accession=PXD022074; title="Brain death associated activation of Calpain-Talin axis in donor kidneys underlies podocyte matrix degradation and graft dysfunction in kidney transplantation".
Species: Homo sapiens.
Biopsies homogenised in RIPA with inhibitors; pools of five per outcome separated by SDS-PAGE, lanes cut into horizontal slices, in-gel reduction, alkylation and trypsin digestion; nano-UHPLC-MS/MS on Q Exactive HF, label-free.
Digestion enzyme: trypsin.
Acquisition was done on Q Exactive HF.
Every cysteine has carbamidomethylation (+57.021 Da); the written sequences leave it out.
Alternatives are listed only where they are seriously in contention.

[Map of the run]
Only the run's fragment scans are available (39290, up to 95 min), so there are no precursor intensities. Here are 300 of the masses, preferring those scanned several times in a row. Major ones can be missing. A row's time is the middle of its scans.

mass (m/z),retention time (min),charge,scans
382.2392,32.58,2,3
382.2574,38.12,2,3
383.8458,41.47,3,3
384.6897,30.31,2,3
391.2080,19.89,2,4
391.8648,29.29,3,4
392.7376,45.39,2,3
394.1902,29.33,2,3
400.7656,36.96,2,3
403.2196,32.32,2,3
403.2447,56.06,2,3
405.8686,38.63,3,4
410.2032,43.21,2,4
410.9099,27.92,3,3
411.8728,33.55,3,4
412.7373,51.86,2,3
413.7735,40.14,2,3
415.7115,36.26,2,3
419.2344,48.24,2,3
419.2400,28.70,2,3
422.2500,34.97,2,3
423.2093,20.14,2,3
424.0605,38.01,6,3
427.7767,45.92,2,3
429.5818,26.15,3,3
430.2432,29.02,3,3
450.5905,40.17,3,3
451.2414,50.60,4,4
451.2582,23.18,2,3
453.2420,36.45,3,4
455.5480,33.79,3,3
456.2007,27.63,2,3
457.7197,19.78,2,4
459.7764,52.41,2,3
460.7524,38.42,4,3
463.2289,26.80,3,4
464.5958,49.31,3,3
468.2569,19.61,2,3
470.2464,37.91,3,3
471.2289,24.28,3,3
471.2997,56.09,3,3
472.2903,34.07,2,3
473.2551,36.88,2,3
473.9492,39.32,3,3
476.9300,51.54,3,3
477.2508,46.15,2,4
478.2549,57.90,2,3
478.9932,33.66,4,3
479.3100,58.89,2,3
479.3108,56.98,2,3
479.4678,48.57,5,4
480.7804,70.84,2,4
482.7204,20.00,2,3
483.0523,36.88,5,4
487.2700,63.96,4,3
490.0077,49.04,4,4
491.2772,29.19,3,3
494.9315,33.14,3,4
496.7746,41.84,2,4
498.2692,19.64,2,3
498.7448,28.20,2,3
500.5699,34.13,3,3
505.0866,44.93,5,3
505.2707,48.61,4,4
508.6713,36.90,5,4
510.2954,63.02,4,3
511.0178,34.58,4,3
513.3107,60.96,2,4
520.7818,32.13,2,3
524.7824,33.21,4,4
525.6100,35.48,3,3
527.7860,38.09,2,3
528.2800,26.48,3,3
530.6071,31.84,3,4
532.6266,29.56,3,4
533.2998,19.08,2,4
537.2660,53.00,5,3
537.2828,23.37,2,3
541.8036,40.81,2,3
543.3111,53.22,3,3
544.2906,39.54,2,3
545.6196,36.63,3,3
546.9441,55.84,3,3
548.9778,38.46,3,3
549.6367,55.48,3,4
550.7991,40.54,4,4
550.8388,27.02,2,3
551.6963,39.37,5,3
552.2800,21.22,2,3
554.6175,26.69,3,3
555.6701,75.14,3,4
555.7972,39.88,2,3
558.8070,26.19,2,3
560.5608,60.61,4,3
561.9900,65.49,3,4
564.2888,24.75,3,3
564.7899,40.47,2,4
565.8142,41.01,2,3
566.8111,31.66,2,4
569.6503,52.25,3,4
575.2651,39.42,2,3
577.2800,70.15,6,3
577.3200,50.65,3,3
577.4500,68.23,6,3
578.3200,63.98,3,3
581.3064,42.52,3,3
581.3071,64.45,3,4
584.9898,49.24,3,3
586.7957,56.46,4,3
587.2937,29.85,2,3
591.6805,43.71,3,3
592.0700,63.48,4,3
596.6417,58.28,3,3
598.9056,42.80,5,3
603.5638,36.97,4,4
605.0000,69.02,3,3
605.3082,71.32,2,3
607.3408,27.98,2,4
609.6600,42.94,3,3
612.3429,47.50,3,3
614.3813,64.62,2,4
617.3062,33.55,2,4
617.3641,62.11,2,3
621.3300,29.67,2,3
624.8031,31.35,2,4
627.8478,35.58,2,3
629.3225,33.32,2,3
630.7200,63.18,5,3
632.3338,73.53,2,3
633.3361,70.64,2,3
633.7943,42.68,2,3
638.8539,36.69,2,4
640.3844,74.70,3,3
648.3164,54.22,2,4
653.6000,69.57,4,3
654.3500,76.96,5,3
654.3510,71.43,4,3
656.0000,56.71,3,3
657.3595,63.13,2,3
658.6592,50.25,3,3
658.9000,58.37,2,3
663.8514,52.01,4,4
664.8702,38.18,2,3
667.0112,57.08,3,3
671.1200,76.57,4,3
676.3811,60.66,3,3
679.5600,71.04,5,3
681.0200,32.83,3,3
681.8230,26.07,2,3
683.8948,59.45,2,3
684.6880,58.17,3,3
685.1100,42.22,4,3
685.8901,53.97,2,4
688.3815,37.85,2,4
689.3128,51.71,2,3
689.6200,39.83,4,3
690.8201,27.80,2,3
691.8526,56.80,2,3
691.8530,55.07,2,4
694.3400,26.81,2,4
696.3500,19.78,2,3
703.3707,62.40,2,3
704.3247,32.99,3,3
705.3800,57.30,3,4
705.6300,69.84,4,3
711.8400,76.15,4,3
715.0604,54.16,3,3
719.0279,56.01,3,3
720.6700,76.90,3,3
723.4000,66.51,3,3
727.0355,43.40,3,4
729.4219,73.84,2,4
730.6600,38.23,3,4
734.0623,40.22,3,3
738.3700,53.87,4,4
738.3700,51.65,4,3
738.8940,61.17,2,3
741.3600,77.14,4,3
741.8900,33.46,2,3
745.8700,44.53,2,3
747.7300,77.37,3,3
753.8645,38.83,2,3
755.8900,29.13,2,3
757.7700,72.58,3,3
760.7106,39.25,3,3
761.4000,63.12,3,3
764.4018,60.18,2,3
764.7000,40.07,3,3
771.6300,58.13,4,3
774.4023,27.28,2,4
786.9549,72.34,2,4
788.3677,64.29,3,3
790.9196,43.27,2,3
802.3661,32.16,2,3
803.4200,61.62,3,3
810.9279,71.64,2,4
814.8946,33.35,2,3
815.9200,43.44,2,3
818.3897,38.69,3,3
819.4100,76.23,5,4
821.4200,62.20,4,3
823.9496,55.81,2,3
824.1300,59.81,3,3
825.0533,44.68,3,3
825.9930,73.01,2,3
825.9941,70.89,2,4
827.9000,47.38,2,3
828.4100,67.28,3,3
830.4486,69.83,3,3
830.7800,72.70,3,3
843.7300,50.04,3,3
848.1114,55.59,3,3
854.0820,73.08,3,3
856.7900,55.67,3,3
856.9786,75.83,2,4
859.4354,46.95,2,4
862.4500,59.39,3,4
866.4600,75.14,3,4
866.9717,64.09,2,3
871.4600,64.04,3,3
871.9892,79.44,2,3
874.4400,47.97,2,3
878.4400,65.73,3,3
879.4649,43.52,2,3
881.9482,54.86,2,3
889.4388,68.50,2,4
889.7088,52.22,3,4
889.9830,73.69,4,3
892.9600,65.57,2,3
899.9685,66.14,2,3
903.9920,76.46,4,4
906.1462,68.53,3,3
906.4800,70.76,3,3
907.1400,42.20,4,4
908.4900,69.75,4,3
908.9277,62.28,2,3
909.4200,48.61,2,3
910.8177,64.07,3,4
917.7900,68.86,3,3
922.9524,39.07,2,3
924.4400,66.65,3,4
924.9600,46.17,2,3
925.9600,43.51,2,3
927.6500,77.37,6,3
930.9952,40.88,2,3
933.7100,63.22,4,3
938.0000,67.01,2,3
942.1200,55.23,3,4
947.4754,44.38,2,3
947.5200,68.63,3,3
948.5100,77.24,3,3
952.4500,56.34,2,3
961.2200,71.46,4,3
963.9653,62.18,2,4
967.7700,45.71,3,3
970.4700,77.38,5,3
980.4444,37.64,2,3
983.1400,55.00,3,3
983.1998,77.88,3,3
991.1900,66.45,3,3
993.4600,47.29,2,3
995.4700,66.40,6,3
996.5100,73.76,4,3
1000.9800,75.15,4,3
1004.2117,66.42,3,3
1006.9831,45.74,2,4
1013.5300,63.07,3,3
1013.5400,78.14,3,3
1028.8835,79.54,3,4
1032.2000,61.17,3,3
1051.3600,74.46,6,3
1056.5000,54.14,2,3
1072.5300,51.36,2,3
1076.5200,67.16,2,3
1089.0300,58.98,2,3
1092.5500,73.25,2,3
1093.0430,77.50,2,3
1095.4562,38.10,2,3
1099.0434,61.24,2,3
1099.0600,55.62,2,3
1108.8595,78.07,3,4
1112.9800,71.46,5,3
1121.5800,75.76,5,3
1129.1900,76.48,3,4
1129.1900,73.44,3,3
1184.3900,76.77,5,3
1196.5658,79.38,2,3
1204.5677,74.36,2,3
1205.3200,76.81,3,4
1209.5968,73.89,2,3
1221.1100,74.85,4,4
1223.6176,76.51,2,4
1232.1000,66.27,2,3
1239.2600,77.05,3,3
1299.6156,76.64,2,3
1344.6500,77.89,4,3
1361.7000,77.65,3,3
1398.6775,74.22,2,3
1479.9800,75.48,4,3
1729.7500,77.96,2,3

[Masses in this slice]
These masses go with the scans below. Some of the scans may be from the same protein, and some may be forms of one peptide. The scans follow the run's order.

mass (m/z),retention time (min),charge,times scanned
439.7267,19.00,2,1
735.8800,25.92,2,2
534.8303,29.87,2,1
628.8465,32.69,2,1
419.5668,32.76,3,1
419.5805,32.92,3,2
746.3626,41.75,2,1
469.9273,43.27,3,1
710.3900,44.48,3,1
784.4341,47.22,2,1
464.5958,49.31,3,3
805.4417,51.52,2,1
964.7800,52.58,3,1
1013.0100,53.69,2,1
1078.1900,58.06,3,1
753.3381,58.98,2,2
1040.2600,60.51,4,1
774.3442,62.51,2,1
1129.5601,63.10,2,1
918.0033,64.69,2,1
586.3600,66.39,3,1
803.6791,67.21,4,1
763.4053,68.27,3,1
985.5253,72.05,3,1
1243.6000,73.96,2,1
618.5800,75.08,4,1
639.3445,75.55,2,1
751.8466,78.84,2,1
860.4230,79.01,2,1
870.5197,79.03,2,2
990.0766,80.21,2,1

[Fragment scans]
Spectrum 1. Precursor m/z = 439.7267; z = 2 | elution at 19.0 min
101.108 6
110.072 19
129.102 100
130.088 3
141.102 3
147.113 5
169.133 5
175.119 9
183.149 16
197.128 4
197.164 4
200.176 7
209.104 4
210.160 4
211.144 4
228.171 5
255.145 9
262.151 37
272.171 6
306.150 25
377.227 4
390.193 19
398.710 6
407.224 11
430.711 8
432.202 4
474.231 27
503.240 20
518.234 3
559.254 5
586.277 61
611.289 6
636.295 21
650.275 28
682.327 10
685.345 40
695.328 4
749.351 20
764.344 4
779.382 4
Annotation:
175.119 y(1)
262.151 y(2)
474.231 y(4)
611.289 y(5)
306.150 y(5)++
682.327 y(6)
779.382 y(7)
390.193 y(7)++
197.128 b(2)
169.133 a(2)
518.234 int PAHPD
110.072 immonium H
Top candidate: VPAHPDSR, 98%

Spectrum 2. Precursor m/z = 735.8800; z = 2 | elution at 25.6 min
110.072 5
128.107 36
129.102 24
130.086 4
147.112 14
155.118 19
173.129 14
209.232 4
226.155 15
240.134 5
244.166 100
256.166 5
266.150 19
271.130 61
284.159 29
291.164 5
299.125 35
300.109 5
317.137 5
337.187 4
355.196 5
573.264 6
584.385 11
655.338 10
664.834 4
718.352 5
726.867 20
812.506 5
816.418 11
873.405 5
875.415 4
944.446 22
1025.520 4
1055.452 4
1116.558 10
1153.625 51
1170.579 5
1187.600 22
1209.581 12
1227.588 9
Annotation:
147.112 y(1)
244.166 y(2)
816.418 y(7)
1116.558 y(10)
1187.600 y(11)
284.159 b(2)
355.196 b(3)
655.338 b(6)
1227.588 b(11)
129.102 y(1)-H2O
130.086 y(1)-NH3
226.155 y(2)-H2O
1170.579 y(11)-NH3
266.150 b(2)-H2O
337.187 b(3)-H2O
1209.581 b(11)-H2O
128.107 a(1)
256.166 a(2)
726.867 precursor-H2O++
Top candidate: (+42.01)-LQASNVTNKNDPK, 35%

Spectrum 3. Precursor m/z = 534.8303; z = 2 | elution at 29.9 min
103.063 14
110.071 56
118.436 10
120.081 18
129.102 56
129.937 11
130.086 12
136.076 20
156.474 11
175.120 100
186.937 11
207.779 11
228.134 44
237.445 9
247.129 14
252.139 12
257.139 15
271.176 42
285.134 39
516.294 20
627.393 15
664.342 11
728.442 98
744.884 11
Annotation: no ion series assigned
Top candidate: unidentified

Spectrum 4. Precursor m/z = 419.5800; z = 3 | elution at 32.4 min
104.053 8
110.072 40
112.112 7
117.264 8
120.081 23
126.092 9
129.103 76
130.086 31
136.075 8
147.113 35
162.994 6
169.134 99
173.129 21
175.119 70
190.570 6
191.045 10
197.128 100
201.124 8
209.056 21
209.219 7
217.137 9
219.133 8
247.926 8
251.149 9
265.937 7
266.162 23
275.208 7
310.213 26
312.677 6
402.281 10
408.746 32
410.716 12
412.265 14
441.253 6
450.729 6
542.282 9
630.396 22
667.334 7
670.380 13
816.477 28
Annotation:
147.113 y(1)
275.208 y(2)
412.265 y(3)
816.477 y(7)
408.746 y(7)++
197.128 b(2)
310.213 b(3)
441.253 b(4)
129.103 y(1)-H2O
130.086 y(1)-NH3
112.112 a(1)
169.134 a(2)
251.149 int HI
266.162 int HK
542.282 int PGHIH
670.380 int PGHIHK
104.053 immonium M
110.072 immonium H
Top candidate: (+26.02)-IGIMPGHIHKK, 85%

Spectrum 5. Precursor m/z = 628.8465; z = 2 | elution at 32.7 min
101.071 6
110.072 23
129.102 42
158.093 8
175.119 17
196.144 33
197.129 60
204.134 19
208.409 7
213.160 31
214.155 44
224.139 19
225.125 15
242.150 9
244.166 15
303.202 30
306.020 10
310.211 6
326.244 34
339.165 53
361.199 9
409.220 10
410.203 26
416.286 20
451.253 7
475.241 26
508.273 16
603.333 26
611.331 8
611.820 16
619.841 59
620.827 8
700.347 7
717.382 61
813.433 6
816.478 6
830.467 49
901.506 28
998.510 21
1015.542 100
Annotation:
175.119 y(1)
361.199 y(2)
475.241 y(3)
603.333 y(4)
717.382 y(5)
830.467 y(6)
901.506 y(7)
451.253 y(7)++
1015.542 y(8)
508.273 y(8)++
242.150 b(2)
158.093 y(1)-NH3
700.347 y(5)-NH3
813.433 y(6)-NH3
998.510 y(8)-NH3
224.139 b(2)-H2O
225.125 b(2)-NH3
339.165 b(3)-NH3
409.220 b(4)-H2O
410.203 b(4)-NH3
101.071 a(1)
214.155 a(2)
619.841 precursor-H2O++
Top candidate: QLNALNKNWR, 99%

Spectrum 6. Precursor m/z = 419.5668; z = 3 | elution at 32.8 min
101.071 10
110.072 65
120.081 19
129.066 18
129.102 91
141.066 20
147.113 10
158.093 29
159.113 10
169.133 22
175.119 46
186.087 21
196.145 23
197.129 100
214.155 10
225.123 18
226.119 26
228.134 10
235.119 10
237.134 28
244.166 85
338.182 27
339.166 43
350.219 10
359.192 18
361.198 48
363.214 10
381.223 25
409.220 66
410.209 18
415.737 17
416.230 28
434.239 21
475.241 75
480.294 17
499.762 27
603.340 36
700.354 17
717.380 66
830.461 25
The same neutral mass as scan 5, at another charge and at about the same time. Recurring here: that scan's y(1), y(2), y(3), y(4), y(5) and y(6).
Annotation:
175.119 y(1)
361.198 y(2)
475.241 y(3)
603.340 y(4)
717.380 y(5)
359.192 y(5)++
830.461 y(6)
415.737 y(6)++
158.093 y(1)-NH3
700.354 y(5)-NH3
499.762 y(8)-NH3++
225.123 b(2)-NH3
338.182 b(3)-H2O
339.166 b(3)-NH3
409.220 b(4)-H2O
410.209 b(4)-NH3
101.071 a(1)
214.155 a(2)
186.087 int NA
228.134 int LN
Top candidate: QLNALNKNWR, 99%

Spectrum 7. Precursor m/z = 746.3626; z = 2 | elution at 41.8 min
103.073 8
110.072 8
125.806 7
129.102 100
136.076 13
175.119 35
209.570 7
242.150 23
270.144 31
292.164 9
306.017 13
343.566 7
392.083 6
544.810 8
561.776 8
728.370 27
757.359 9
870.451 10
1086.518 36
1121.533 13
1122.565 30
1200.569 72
Annotation:
175.119 y(1)
757.359 y(6)
870.451 y(7)
1086.518 y(9)
1200.569 y(10)
292.164 b(2)
136.076 immonium Y
Top candidate: YKNSEINFSFSR, 90%

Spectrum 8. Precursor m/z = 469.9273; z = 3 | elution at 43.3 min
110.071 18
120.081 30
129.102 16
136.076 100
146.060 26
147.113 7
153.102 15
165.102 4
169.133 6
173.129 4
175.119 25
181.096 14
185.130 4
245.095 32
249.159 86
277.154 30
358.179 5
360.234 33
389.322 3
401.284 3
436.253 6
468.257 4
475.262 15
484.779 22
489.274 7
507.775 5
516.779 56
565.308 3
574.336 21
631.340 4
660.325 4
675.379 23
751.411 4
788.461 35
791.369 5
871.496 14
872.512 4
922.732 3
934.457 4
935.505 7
Annotation:
175.119 y(1)
360.234 y(3)
475.262 y(4)
574.336 y(5)
675.379 y(6)
788.461 y(7)
935.505 y(8)
468.257 y(8)++
516.779 y(9)++
277.154 b(2)
871.496 y(8)-CH4SO
436.253 y(8)-CH4SO++
484.779 y(9)-CH4SO++
507.775 y(9)-H2O++
249.159 a(2)
245.095 int PM(+15.99)
358.179 int PM(+15.99)L
136.076 immonium Y
Top candidate: YIVPM(+15.99)LTVDGKR, 99%

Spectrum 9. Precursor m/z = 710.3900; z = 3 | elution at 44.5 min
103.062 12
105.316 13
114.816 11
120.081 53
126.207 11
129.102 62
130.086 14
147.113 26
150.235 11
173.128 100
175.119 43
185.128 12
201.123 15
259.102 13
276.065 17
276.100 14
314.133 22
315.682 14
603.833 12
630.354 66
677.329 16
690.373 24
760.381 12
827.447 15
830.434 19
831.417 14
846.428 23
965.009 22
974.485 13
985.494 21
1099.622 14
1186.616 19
Annotation:
175.119 y(1)
630.354 y(5)
315.682 y(5)++
830.434 y(7)
1099.622 y(10)
965.009 y(18)++
201.123 b(2)
1186.616 b(12)
173.128 a(2)
185.128 int IA
Top candidate: SIGDLDLKTSGVIAEPETKR, 90%

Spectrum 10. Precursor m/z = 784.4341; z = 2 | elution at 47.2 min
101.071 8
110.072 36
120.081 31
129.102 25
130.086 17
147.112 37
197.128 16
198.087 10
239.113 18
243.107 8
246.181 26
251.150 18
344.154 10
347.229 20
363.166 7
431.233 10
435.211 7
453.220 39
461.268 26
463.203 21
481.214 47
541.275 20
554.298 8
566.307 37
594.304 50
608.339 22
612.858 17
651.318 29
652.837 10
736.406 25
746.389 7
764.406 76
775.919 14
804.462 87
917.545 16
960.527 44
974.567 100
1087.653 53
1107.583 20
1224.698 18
Annotation:
147.112 y(1)
246.181 y(2)
347.229 y(3)
461.268 y(4)
608.339 y(5)
804.462 y(7)
917.545 y(8)
974.567 y(9)
1087.653 y(10)
1224.698 y(11)
612.858 y(11)++
243.107 b(3)
344.154 b(4)
481.214 b(5)
594.304 b(6)
651.318 b(7)
764.406 b(8)
431.233 b(9)++
960.527 b(10)
1107.583 b(11)
554.298 b(11)++
129.102 y(1)-H2O
130.086 y(1)-NH3
463.203 b(5)-H2O
746.389 b(8)-H2O
652.837 b(13)-H2O++
453.220 a(5)
566.307 a(6)
736.406 a(8)
775.919 precursor-NH3++
197.128 int PV
239.113 int TH
251.150 int HL
363.166 int FNT
101.071 immonium Q
110.072 immonium H
120.081 immonium F
Top candidate: GGQTHLGLPVFNTVK, 99%

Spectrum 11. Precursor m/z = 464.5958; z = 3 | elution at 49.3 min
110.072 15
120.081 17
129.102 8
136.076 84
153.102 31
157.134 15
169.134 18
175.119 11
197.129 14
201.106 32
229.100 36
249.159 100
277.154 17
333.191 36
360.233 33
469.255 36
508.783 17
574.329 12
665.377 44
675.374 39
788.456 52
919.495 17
Compared with scan 8, the neutral mass is about 15.99 Da lighter. Recurring here: that scan's b(2), y(1), y(3), y(5), y(6) and y(7). Shifted by that mass, divided by the ion's charge: that scan's y(8) to 919.495, y(9)++ to 508.783.
Annotation:
175.119 y(1)
360.233 y(3)
574.329 y(5)
675.374 y(6)
788.456 y(7)
919.495 y(8)
508.783 y(9)++
277.154 b(2)
249.159 a(2)
169.134 int VP-CO
197.129 int VP
201.106 int PM-CO
229.100 int PM
136.076 immonium Y
Top candidate: YIVPMLTVDGKR, 99%

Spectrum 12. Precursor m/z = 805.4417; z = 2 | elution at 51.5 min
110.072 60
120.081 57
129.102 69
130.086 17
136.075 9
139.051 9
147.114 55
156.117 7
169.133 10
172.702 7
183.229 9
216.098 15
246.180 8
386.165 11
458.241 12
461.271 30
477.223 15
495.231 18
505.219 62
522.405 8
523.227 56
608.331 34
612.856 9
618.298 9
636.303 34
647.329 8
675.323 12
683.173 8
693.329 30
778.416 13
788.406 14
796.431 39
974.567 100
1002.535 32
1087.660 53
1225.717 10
Compared with scan 10, this peptide measures about 42.02 Da heavier. Recurring here: that scan's y(1), y(2), y(4), y(5), y(9), y(10) and y(11)++. Shifted by that mass: that scan's b(4) to 386.165, b(5) to 523.227, b(7) to 693.329, b(10) to 1002.535.
Annotation:
147.114 y(1)
246.180 y(2)
461.271 y(4)
608.331 y(5)
974.567 y(9)
1087.660 y(10)
612.856 y(11)++
386.165 b(4)
523.227 b(5)
636.303 b(6)
693.329 b(7)
1002.535 b(10)
129.102 y(1)-H2O
130.086 y(1)-NH3
139.051 b(2)-H2O
505.219 b(5)-H2O
618.298 b(6)-H2O
675.323 b(7)-H2O
788.406 b(8)-H2O
495.231 a(5)
796.431 precursor-H2O++
216.098 int NT
458.241 int PVFN
110.072 immonium H
120.081 immonium F
Top candidate: (+42.01)-GGQTHLGLPVFNTVK, 80%

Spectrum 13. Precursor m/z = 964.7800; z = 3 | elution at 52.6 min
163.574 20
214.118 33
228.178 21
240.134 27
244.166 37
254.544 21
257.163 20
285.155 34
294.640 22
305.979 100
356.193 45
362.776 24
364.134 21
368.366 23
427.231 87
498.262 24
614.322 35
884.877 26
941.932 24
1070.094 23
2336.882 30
Annotation:
614.322 y(6)
884.877 y(15)++
214.118 b(3)
285.155 b(4)
356.193 b(5)
427.231 b(6)
498.262 b(7)
Top candidate: AAAAAAAAAGEAINPTYYDCHFAPEVGGR, 90%

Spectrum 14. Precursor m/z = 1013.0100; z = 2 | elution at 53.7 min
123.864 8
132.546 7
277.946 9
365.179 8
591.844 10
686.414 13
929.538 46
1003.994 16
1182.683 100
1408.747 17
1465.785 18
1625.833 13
Annotation:
686.414 y(6)
929.538 y(9)
1182.683 y(12)
591.844 y(12)++
1465.785 y(15)
1625.833 y(16)
1003.994 precursor-H2O++
Top candidate: QAAECGPEPGVSGVGELIVR, 90%

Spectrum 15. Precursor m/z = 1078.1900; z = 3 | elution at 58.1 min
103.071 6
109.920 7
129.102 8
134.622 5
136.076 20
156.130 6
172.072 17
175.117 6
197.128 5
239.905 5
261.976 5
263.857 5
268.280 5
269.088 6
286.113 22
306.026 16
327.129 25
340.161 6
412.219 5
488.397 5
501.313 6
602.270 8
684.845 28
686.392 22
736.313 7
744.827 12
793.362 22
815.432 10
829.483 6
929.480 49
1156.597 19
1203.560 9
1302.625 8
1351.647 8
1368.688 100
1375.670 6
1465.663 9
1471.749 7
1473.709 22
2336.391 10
Annotation:
175.117 y(1)
501.313 y(4)
686.392 y(6)
815.432 y(7)
929.480 y(8)
1156.597 y(10)
1368.688 y(12)
684.845 y(12)++
1375.670 y(23)++
1473.709 y(25)++
172.072 b(2)
286.113 b(3)
744.827 b(13)++
1351.647 y(12)-NH3
269.088 b(3)-NH3
736.313 b(13)-NH3++
197.128 int PV
327.129 int PDN
136.076 immonium Y
Top candidate: NGNPVAENFRMEEVYLPDNINEGQVQVR at M+1, 90%

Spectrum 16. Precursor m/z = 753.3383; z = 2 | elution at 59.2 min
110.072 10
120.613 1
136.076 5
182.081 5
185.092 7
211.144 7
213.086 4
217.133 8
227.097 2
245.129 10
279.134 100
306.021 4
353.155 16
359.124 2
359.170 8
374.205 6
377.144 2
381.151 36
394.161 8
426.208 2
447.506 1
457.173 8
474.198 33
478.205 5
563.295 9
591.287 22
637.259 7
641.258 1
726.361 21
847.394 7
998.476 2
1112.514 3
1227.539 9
Annotation:
182.081 y(1)
279.134 y(2)
394.161 y(3)
381.151 b(4)
478.205 b(5)
591.287 b(6)
426.208 b(8)++
998.476 b(9)
1112.514 b(10)
1227.539 b(11)
637.259 y(5)-H2O
353.155 a(4)
563.295 a(6)
185.092 int DP-CO
211.144 int PL
213.086 int DP
217.133 int PF-CO
245.129 int PF
359.170 int PFN
374.205 int PLY
377.144 int FND
474.198 int PFND
110.072 immonium H
136.076 immonium Y
Top candidate: DAGHPLYPFNDPY, 99%

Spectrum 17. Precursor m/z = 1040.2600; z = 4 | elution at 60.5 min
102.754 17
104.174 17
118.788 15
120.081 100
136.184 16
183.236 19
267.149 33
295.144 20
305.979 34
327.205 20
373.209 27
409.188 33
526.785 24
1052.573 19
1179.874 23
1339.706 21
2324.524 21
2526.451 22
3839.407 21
Annotation:
373.209 y(3)
1339.706 y(11)
295.144 b(2)
409.188 b(3)
267.149 a(2)
327.205 int NVL
120.081 immonium F
Top candidate: FFNVLTTNTDGKIEFISTM(+15.99)EGYKYPVYGVQWHPEK at M+3, 30%; else FFNVLTTN(+0.98)TDGKIEFISTM(+15.99)EGYKYPVYGVQWHPEK at M+2, 15%; else FFNVLTTNTDGKIEFISTMEGYKYPVYGVQW(+15.99)HPEK at M+3, 5%

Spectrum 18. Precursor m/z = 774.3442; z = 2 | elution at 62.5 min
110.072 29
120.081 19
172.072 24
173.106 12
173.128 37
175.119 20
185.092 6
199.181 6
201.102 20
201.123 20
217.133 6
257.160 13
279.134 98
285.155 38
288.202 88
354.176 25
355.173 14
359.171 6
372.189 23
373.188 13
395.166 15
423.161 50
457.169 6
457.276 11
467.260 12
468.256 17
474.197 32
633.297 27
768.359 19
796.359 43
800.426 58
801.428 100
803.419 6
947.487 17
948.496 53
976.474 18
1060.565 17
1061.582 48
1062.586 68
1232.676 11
Annotation:
279.134 y(2)
423.161 b(4)
633.297 b(6)
796.359 b(7)
395.166 a(4)
359.171 int PFN
474.197 int PFND
110.072 immonium H
120.081 immonium F
Top candidate: (+42.01)-DAGHPLYPFNDPY, 35%

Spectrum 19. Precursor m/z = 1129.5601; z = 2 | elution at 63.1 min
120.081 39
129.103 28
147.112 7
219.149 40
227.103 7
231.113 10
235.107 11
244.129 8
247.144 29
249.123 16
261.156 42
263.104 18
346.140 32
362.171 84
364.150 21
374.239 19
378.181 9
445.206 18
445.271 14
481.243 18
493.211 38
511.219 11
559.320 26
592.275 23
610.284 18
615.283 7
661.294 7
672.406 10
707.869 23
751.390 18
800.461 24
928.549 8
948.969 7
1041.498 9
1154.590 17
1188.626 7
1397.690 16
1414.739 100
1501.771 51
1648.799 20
Annotation:
147.112 y(1)
261.156 y(2)
374.239 y(3)
445.271 y(4)
559.320 y(5)
672.406 y(6)
800.461 y(7)
928.549 y(8)
1188.626 y(10)
1414.739 y(12)
707.869 y(12)++
1501.771 y(13)
751.390 y(13)++
948.969 y(16)++
247.144 b(2)
362.171 b(3)
610.284 b(5)
129.103 y(1)-H2O
244.129 y(2)-NH3
1397.690 y(12)-NH3
592.275 b(5)-H2O
219.149 a(2)
227.103 int PE
231.113 int FT-H2O
235.107 int FS
249.123 int FT
263.104 int FD
346.140 int DFT-H2O
364.150 int DFT
511.219 int FDFT
615.283 int PEEMK
120.081 immonium F
Top candidate: VFDFTFSPEEMKQLNALNK, 99%

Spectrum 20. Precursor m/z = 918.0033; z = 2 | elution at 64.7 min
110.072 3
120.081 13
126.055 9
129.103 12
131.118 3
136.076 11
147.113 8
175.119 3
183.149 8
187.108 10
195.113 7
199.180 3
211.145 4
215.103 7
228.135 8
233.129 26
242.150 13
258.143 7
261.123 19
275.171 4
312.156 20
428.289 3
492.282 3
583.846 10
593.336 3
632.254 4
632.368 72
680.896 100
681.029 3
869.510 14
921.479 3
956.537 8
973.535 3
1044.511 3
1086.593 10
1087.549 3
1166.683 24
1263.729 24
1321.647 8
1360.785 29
Annotation:
147.113 y(1)
275.171 y(2)
869.510 y(8)
956.537 y(9)
1166.683 y(11)
583.846 y(11)++
1263.729 y(12)
632.368 y(12)++
1360.785 y(13)
680.896 y(13)++
215.103 b(2)
312.156 b(3)
129.103 y(1)-H2O
258.143 y(2)-NH3
187.108 a(2)
183.149 int PL-CO
195.113 int PP
211.145 int PL
233.129 int PY-CO
242.150 int IQ
261.123 int PY
492.282 int PPPLS
136.076 immonium Y
Top candidate: DVPYPPPLSPAIEAIQK, 99%

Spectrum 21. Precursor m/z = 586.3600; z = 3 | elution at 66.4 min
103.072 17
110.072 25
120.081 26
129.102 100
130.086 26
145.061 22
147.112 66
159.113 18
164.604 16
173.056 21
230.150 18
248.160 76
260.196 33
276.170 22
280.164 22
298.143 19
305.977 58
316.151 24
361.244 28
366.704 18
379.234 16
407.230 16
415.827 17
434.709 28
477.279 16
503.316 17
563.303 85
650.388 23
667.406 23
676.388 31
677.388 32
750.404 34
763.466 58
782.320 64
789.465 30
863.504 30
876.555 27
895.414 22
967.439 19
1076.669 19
Annotation:
147.112 y(1)
260.196 y(2)
503.316 y(4)
650.388 y(5)
763.466 y(6)
876.555 y(7)
1076.669 y(9)
667.406 y(12)++
129.102 y(1)-H2O
130.086 y(1)-NH3
407.230 b(4)-NH3
477.279 b(5)-H2O
863.504 b(9)-H2O
120.081 immonium F
Top candidate: QPVVASVSLLIFKDLK, 99%

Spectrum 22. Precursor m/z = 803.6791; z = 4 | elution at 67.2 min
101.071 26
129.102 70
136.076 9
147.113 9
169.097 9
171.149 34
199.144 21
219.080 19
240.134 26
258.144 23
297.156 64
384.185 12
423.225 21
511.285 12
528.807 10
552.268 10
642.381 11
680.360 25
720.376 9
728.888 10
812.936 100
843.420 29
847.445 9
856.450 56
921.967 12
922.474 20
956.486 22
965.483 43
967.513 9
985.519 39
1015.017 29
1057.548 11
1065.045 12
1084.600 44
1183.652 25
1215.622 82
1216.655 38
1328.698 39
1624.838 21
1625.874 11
Annotation:
147.113 y(1)
423.225 y(3)
552.268 y(4)
680.360 y(5)
843.420 y(6)
1057.548 y(8)
1215.622 y(10)
1328.698 y(11)
728.888 y(12)++
1624.838 y(14)
812.936 y(14)++
856.450 y(15)++
921.967 y(16)++
965.483 y(17)++
1015.017 y(18)++
258.144 b(2)
642.381 b(6)
985.519 b(10)
1084.600 b(11)
1183.652 b(12)
129.102 y(1)-H2O
720.376 y(12)-NH3++
847.445 y(15)-H2O++
956.486 y(17)-H2O++
240.134 b(2)-H2O
511.285 b(5)-H2O
967.513 b(10)-H2O
169.097 int PA
171.149 int VV-CO
199.144 int VV
219.080 int SM
297.156 int PAQ
384.185 int SPAQ
101.071 immonium Q
136.076 immonium Y
922.474 y(16)++ M+1
Top candidate: EKISALQSAGVVVSMSPAQLGTTIYKEFEK, 99%

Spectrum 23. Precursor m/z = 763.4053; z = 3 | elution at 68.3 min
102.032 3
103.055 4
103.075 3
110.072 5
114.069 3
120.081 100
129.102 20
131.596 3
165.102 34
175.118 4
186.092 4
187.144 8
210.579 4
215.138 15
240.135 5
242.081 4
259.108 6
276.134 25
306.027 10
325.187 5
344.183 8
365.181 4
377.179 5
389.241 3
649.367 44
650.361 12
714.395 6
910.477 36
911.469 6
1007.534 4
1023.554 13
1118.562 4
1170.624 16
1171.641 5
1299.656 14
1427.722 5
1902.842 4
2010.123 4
Annotation:
175.118 y(1)
389.241 y(3)
649.367 y(5)
325.187 y(5)++
910.477 y(7)
1023.554 y(8)
1170.624 y(9)
1299.656 y(10)
714.395 y(11)++
276.134 b(2)
377.179 b(3)
1118.562 b(9)
259.108 b(2)-NH3
187.144 int TL-CO
215.138 int TL
120.081 immonium F
Top candidate: FQTLELEKEFLFNPYLTR, 99%

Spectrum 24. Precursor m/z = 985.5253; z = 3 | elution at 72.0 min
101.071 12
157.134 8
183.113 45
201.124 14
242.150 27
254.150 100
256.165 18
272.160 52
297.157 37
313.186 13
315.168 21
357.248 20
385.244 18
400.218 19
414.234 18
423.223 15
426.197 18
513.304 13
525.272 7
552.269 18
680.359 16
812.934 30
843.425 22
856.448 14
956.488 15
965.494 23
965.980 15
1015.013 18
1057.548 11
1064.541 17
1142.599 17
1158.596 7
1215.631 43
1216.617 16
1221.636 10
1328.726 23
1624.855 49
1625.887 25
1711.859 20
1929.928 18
Relative to scan 22, this peptide measures about 257.13 Da lighter. Recurring here: scan 22's y(8), y(10), y(11), y(14), y(14)++, y(15)++, y(17)++ and y(18)++. Shifted by that mass: scan 22's b(6) to 385.244 (b(4) here).
Annotation:
423.223 y(3)
552.269 y(4)
680.359 y(5)
843.425 y(6)
1057.548 y(8)
1158.596 y(9)
1215.631 y(10)
1328.726 y(11)
1624.855 y(14)
812.934 y(14)++
1711.859 y(15)
856.448 y(15)++
1929.928 y(17)
965.494 y(17)++
1015.013 y(18)++
1064.541 y(19)++
1142.599 y(21)++
1221.636 y(23)++
201.124 b(2)
272.160 b(3)
385.244 b(4)
513.304 b(5)
956.488 y(17)-H2O++
183.113 b(2)-H2O
254.150 b(3)-H2O
357.248 a(4)
242.150 int LQ
256.165 int GVV
297.157 int PAQ
313.186 int ALQ
315.168 int SAGV
400.218 int SALQ
101.071 immonium Q
Top candidate: ISALQSAGVVVSMSPAQLGTTIYKEFEK, 99%

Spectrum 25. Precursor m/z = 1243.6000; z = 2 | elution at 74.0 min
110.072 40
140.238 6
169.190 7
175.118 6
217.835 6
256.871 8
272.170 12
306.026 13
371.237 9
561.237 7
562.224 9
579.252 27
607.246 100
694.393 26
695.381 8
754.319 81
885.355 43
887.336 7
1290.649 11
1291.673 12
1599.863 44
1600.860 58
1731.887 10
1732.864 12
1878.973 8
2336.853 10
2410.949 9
Annotation: no ion series assigned
Top candidate: none found

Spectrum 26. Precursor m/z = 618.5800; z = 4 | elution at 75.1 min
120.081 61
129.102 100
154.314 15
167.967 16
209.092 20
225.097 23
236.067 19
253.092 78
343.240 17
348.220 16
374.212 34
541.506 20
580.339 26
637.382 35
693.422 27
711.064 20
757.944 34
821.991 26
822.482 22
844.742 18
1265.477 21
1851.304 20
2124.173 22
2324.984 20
Annotation:
580.339 y(9)++
693.422 y(11)++
757.944 y(12)++
821.991 y(13)++
253.092 b(2)
225.097 a(2)
120.081 immonium F
Top candidate: DHSPDQFKELILTLCDLIRR at M+2, 90%

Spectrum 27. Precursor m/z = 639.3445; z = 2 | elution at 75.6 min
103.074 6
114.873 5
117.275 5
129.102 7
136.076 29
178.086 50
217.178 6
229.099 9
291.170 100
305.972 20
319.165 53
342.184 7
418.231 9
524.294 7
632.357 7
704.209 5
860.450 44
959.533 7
Annotation:
632.357 y(6)
319.165 b(2)
418.231 b(3)
860.450 b(7)
959.533 b(8)
129.102 y(1)-H2O
178.086 a(1)
291.170 a(2)
229.099 int PM
342.184 int PML
136.076 immonium Y
Top candidate: (+42.01)-YIVPMLTVDGK, 85%

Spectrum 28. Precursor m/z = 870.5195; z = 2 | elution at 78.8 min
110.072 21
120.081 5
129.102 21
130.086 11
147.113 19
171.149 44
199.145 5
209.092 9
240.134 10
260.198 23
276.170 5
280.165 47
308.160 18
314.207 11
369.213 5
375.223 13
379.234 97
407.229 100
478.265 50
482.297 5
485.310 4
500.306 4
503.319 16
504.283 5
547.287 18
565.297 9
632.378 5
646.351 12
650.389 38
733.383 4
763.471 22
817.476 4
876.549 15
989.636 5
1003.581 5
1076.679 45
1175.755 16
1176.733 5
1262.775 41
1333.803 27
Against scan 21, this peptide measures about 17.03 Da lighter. Recurring here: scan 21's y(1), y(2), y(4), y(5), y(6), y(7) and y(9).
Annotation:
147.113 y(1)
260.198 y(2)
375.223 y(3)
503.319 y(4)
650.389 y(5)
763.471 y(6)
876.549 y(7)
989.636 y(8)
1076.679 y(9)
1262.775 y(11)
1333.803 y(12)
209.092 b(2)
308.160 b(3)
407.229 b(4)
478.265 b(5)
565.297 b(6)
129.102 y(1)-H2O
130.086 y(1)-NH3
485.310 y(4)-H2O
632.378 y(5)-H2O
547.287 b(6)-H2O
646.351 b(7)-H2O
733.383 b(8)-H2O
280.165 a(3)
379.234 a(4)
171.149 int VV-CO
199.145 int VV
276.170 int FK
314.207 int SLL
504.283 int IFKD
120.081 immonium F
Top candidate: (-17.03)-QPVVASVSLLIFKDLK, 99%

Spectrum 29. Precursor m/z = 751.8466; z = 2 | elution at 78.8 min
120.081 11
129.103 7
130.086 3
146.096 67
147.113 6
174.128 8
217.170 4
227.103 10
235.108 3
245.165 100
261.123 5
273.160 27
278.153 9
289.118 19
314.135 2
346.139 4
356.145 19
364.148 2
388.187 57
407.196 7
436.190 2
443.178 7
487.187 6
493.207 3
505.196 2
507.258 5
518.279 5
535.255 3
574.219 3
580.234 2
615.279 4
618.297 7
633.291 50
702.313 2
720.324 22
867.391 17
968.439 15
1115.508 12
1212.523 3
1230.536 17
Annotation:
147.113 y(1)
278.153 y(2)
407.196 y(3)
633.291 y(5)
720.324 y(6)
867.391 y(7)
968.439 y(8)
1115.508 y(9)
1230.536 y(10)
273.160 b(2)
388.187 b(3)
535.255 b(4)
129.103 y(1)-H2O
130.086 y(1)-NH3
261.123 y(2)-NH3
615.279 y(5)-H2O
702.313 y(6)-H2O
1212.523 y(10)-H2O
618.297 b(5)-H2O
245.165 a(2)
507.258 a(4)
227.103 int PE
235.108 int FS
314.135 int SPE
346.139 int DFT-H2O
356.145 int PEE
364.148 int DFT
443.178 int SPEE
487.187 int PEEM
120.081 immonium F
Top candidate: (+26.02)-VFDFTFSPEEMK, 85%

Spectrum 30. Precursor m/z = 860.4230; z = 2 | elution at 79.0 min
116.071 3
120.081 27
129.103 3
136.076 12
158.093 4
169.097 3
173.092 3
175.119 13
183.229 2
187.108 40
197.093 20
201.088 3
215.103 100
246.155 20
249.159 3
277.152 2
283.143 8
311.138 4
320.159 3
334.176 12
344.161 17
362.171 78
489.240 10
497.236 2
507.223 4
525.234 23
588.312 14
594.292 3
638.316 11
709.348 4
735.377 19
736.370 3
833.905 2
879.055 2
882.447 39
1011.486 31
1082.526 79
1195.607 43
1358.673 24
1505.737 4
Annotation:
175.119 y(1)
246.155 y(2)
489.240 y(4)
588.312 y(5)
735.377 y(6)
882.447 y(7)
1011.486 y(8)
1082.526 y(9)
1195.607 y(10)
1358.673 y(11)
1505.737 y(12)
215.103 b(2)
362.171 b(3)
525.234 b(4)
638.316 b(5)
709.348 b(6)
158.093 y(1)-NH3
197.093 b(2)-H2O
344.161 b(3)-H2O
507.223 b(4)-H2O
116.071 a(1)
187.108 a(2)
334.176 a(3)
497.236 a(4)
173.092 int AE-CO
201.088 int AE
249.159 int YL-CO
277.152 int YL
283.143 int FY-CO
311.138 int FY
120.081 immonium F
136.076 immonium Y
Top candidate: (+42.01)-TAFYLAEFFVNEAR, 85%

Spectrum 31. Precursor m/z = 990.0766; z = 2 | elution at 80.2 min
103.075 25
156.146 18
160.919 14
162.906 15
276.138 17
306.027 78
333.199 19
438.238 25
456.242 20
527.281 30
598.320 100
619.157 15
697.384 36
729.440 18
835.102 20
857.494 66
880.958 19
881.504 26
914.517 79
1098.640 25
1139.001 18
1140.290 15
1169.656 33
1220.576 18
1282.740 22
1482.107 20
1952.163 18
Annotation:
729.440 y(6)
857.494 y(8)
914.517 y(9)
1098.640 y(11)
1169.656 y(12)
1282.740 y(13)
456.242 b(5)
527.281 b(6)
598.320 b(7)
697.384 b(8)
881.504 b(10)
438.238 b(5)-H2O
Top candidate: (+42.01)-AVATAAAVLAALGGALWLAAR, 90%

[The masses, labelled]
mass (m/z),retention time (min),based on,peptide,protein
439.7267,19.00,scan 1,VPAHPDSR,CIAO1
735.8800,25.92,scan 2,(+42.01)-LQASNVTNKNDPK (only a guess),"RALY, if the peptide is right"
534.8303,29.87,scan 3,no label,-
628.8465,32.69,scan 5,QLNALNKNWR,AKR1A1
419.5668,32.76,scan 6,QLNALNKNWR,AKR1A1
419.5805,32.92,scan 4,(+26.02)-IGIMPGHIHKK,SUCLG1
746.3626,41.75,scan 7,YKNSEINFSFSR,PPM1K
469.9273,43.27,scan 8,YIVPM(+15.99)LTVDGKR,AKR1A1
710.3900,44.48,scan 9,SIGDLDLKTSGVIAEPETKR,PPM1K
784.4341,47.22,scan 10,GGQTHLGLPVFNTVK,SUCLG1
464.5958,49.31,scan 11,YIVPMLTVDGKR,AKR1A1
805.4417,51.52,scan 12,(+42.01)-GGQTHLGLPVFNTVK (uncertain),"SUCLG1, if the peptide is right"
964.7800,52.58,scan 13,AAAAAAAAAGEAINPTYYDCHFAPEVGGR,HOXD8
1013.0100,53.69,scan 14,QAAECGPEPGVSGVGELIVR,RDH14
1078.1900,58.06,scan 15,NGNPVAENFRMEEVYLPDNINEGQVQVR at M+1,PTGR2
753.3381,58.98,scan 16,DAGHPLYPFNDPY,AKR1A1
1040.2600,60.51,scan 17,FFNVLTTNTDGKIEFISTM(+15.99)EGYKYPVYGVQWHPEK at M+3 (only a guess),"GGH, if the peptide is right"
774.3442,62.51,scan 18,(+42.01)-DAGHPLYPFNDPY (only a guess),"AKR1A1, if the peptide is right"
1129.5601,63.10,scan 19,VFDFTFSPEEMKQLNALNK,AKR1A1
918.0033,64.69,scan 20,DVPYPPPLSPAIEAIQK,PTGR2
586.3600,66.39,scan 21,QPVVASVSLLIFKDLK,MECR
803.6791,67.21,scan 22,EKISALQSAGVVVSMSPAQLGTTIYKEFEK,SUCLG1
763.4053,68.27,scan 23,FQTLELEKEFLFNPYLTR,HOXD8
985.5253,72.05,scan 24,ISALQSAGVVVSMSPAQLGTTIYKEFEK,SUCLG1
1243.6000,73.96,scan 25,no label,-
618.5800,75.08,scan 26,DHSPDQFKELILTLCDLIRR at M+2,MECR
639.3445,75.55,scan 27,(+42.01)-YIVPMLTVDGK,AKR1A1
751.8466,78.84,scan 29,(+26.02)-VFDFTFSPEEMK,AKR1A1
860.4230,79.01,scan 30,(+42.01)-TAFYLAEFFVNEAR,GGH
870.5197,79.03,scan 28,(-17.03)-QPVVASVSLLIFKDLK,MECR
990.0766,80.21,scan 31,(+42.01)-AVATAAAVLAALGGALWLAAR,RDH14

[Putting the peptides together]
- Scans 4, 10, 22 and 24: 4 peptides of Succinate--CoA ligase [ADP/GDP-forming] subunit alpha, mitochondrial (SUCLG1, P53597). These scans cover residues 91-105, 183-193 and 313-342 of its 346 residues. Scan 12 may belong here too.
- Scans 5, 6, 8, 11, 16, 19, 27 and 29: 6 peptides of Aldo-keto reductase family 1 member A1 (AKR1A1, P14550). These scans cover residues 276-309 and 313-325 of its 325 residues. Scan 18 may belong here too.
- Scans 7 and 9: 2 peptides of Protein phosphatase Mn(2+)-dependent 1K (PPM1K, Q8N3J5). These scans cover residues 263-282 and 352-363 of its 372 residues.
- Scans 13 and 23: 2 peptides of Homeobox protein Hox-D8 (HOXD8, P13378). These scans cover residues 15-43 and 207-224 of its 290 residues.
- Scans 14 and 31: 2 peptides of Retinol dehydrogenase 14 (RDH14, Q9HBH5). These scans cover residues 2-22 and 93-112 of its 336 residues.
- Scans 15 and 20: 2 peptides of Prostaglandin reductase 2 (PTGR2, Q8N8N7). These scans cover residues 15-42 and 262-278 of its 351 residues.
- Scans 21, 26 and 28: 2 peptides of Enoyl-[acyl-carrier-protein] reductase, mitochondrial (MECR, Q9BV79). These scans cover residues 291-306 and 318-337 of its 373 residues.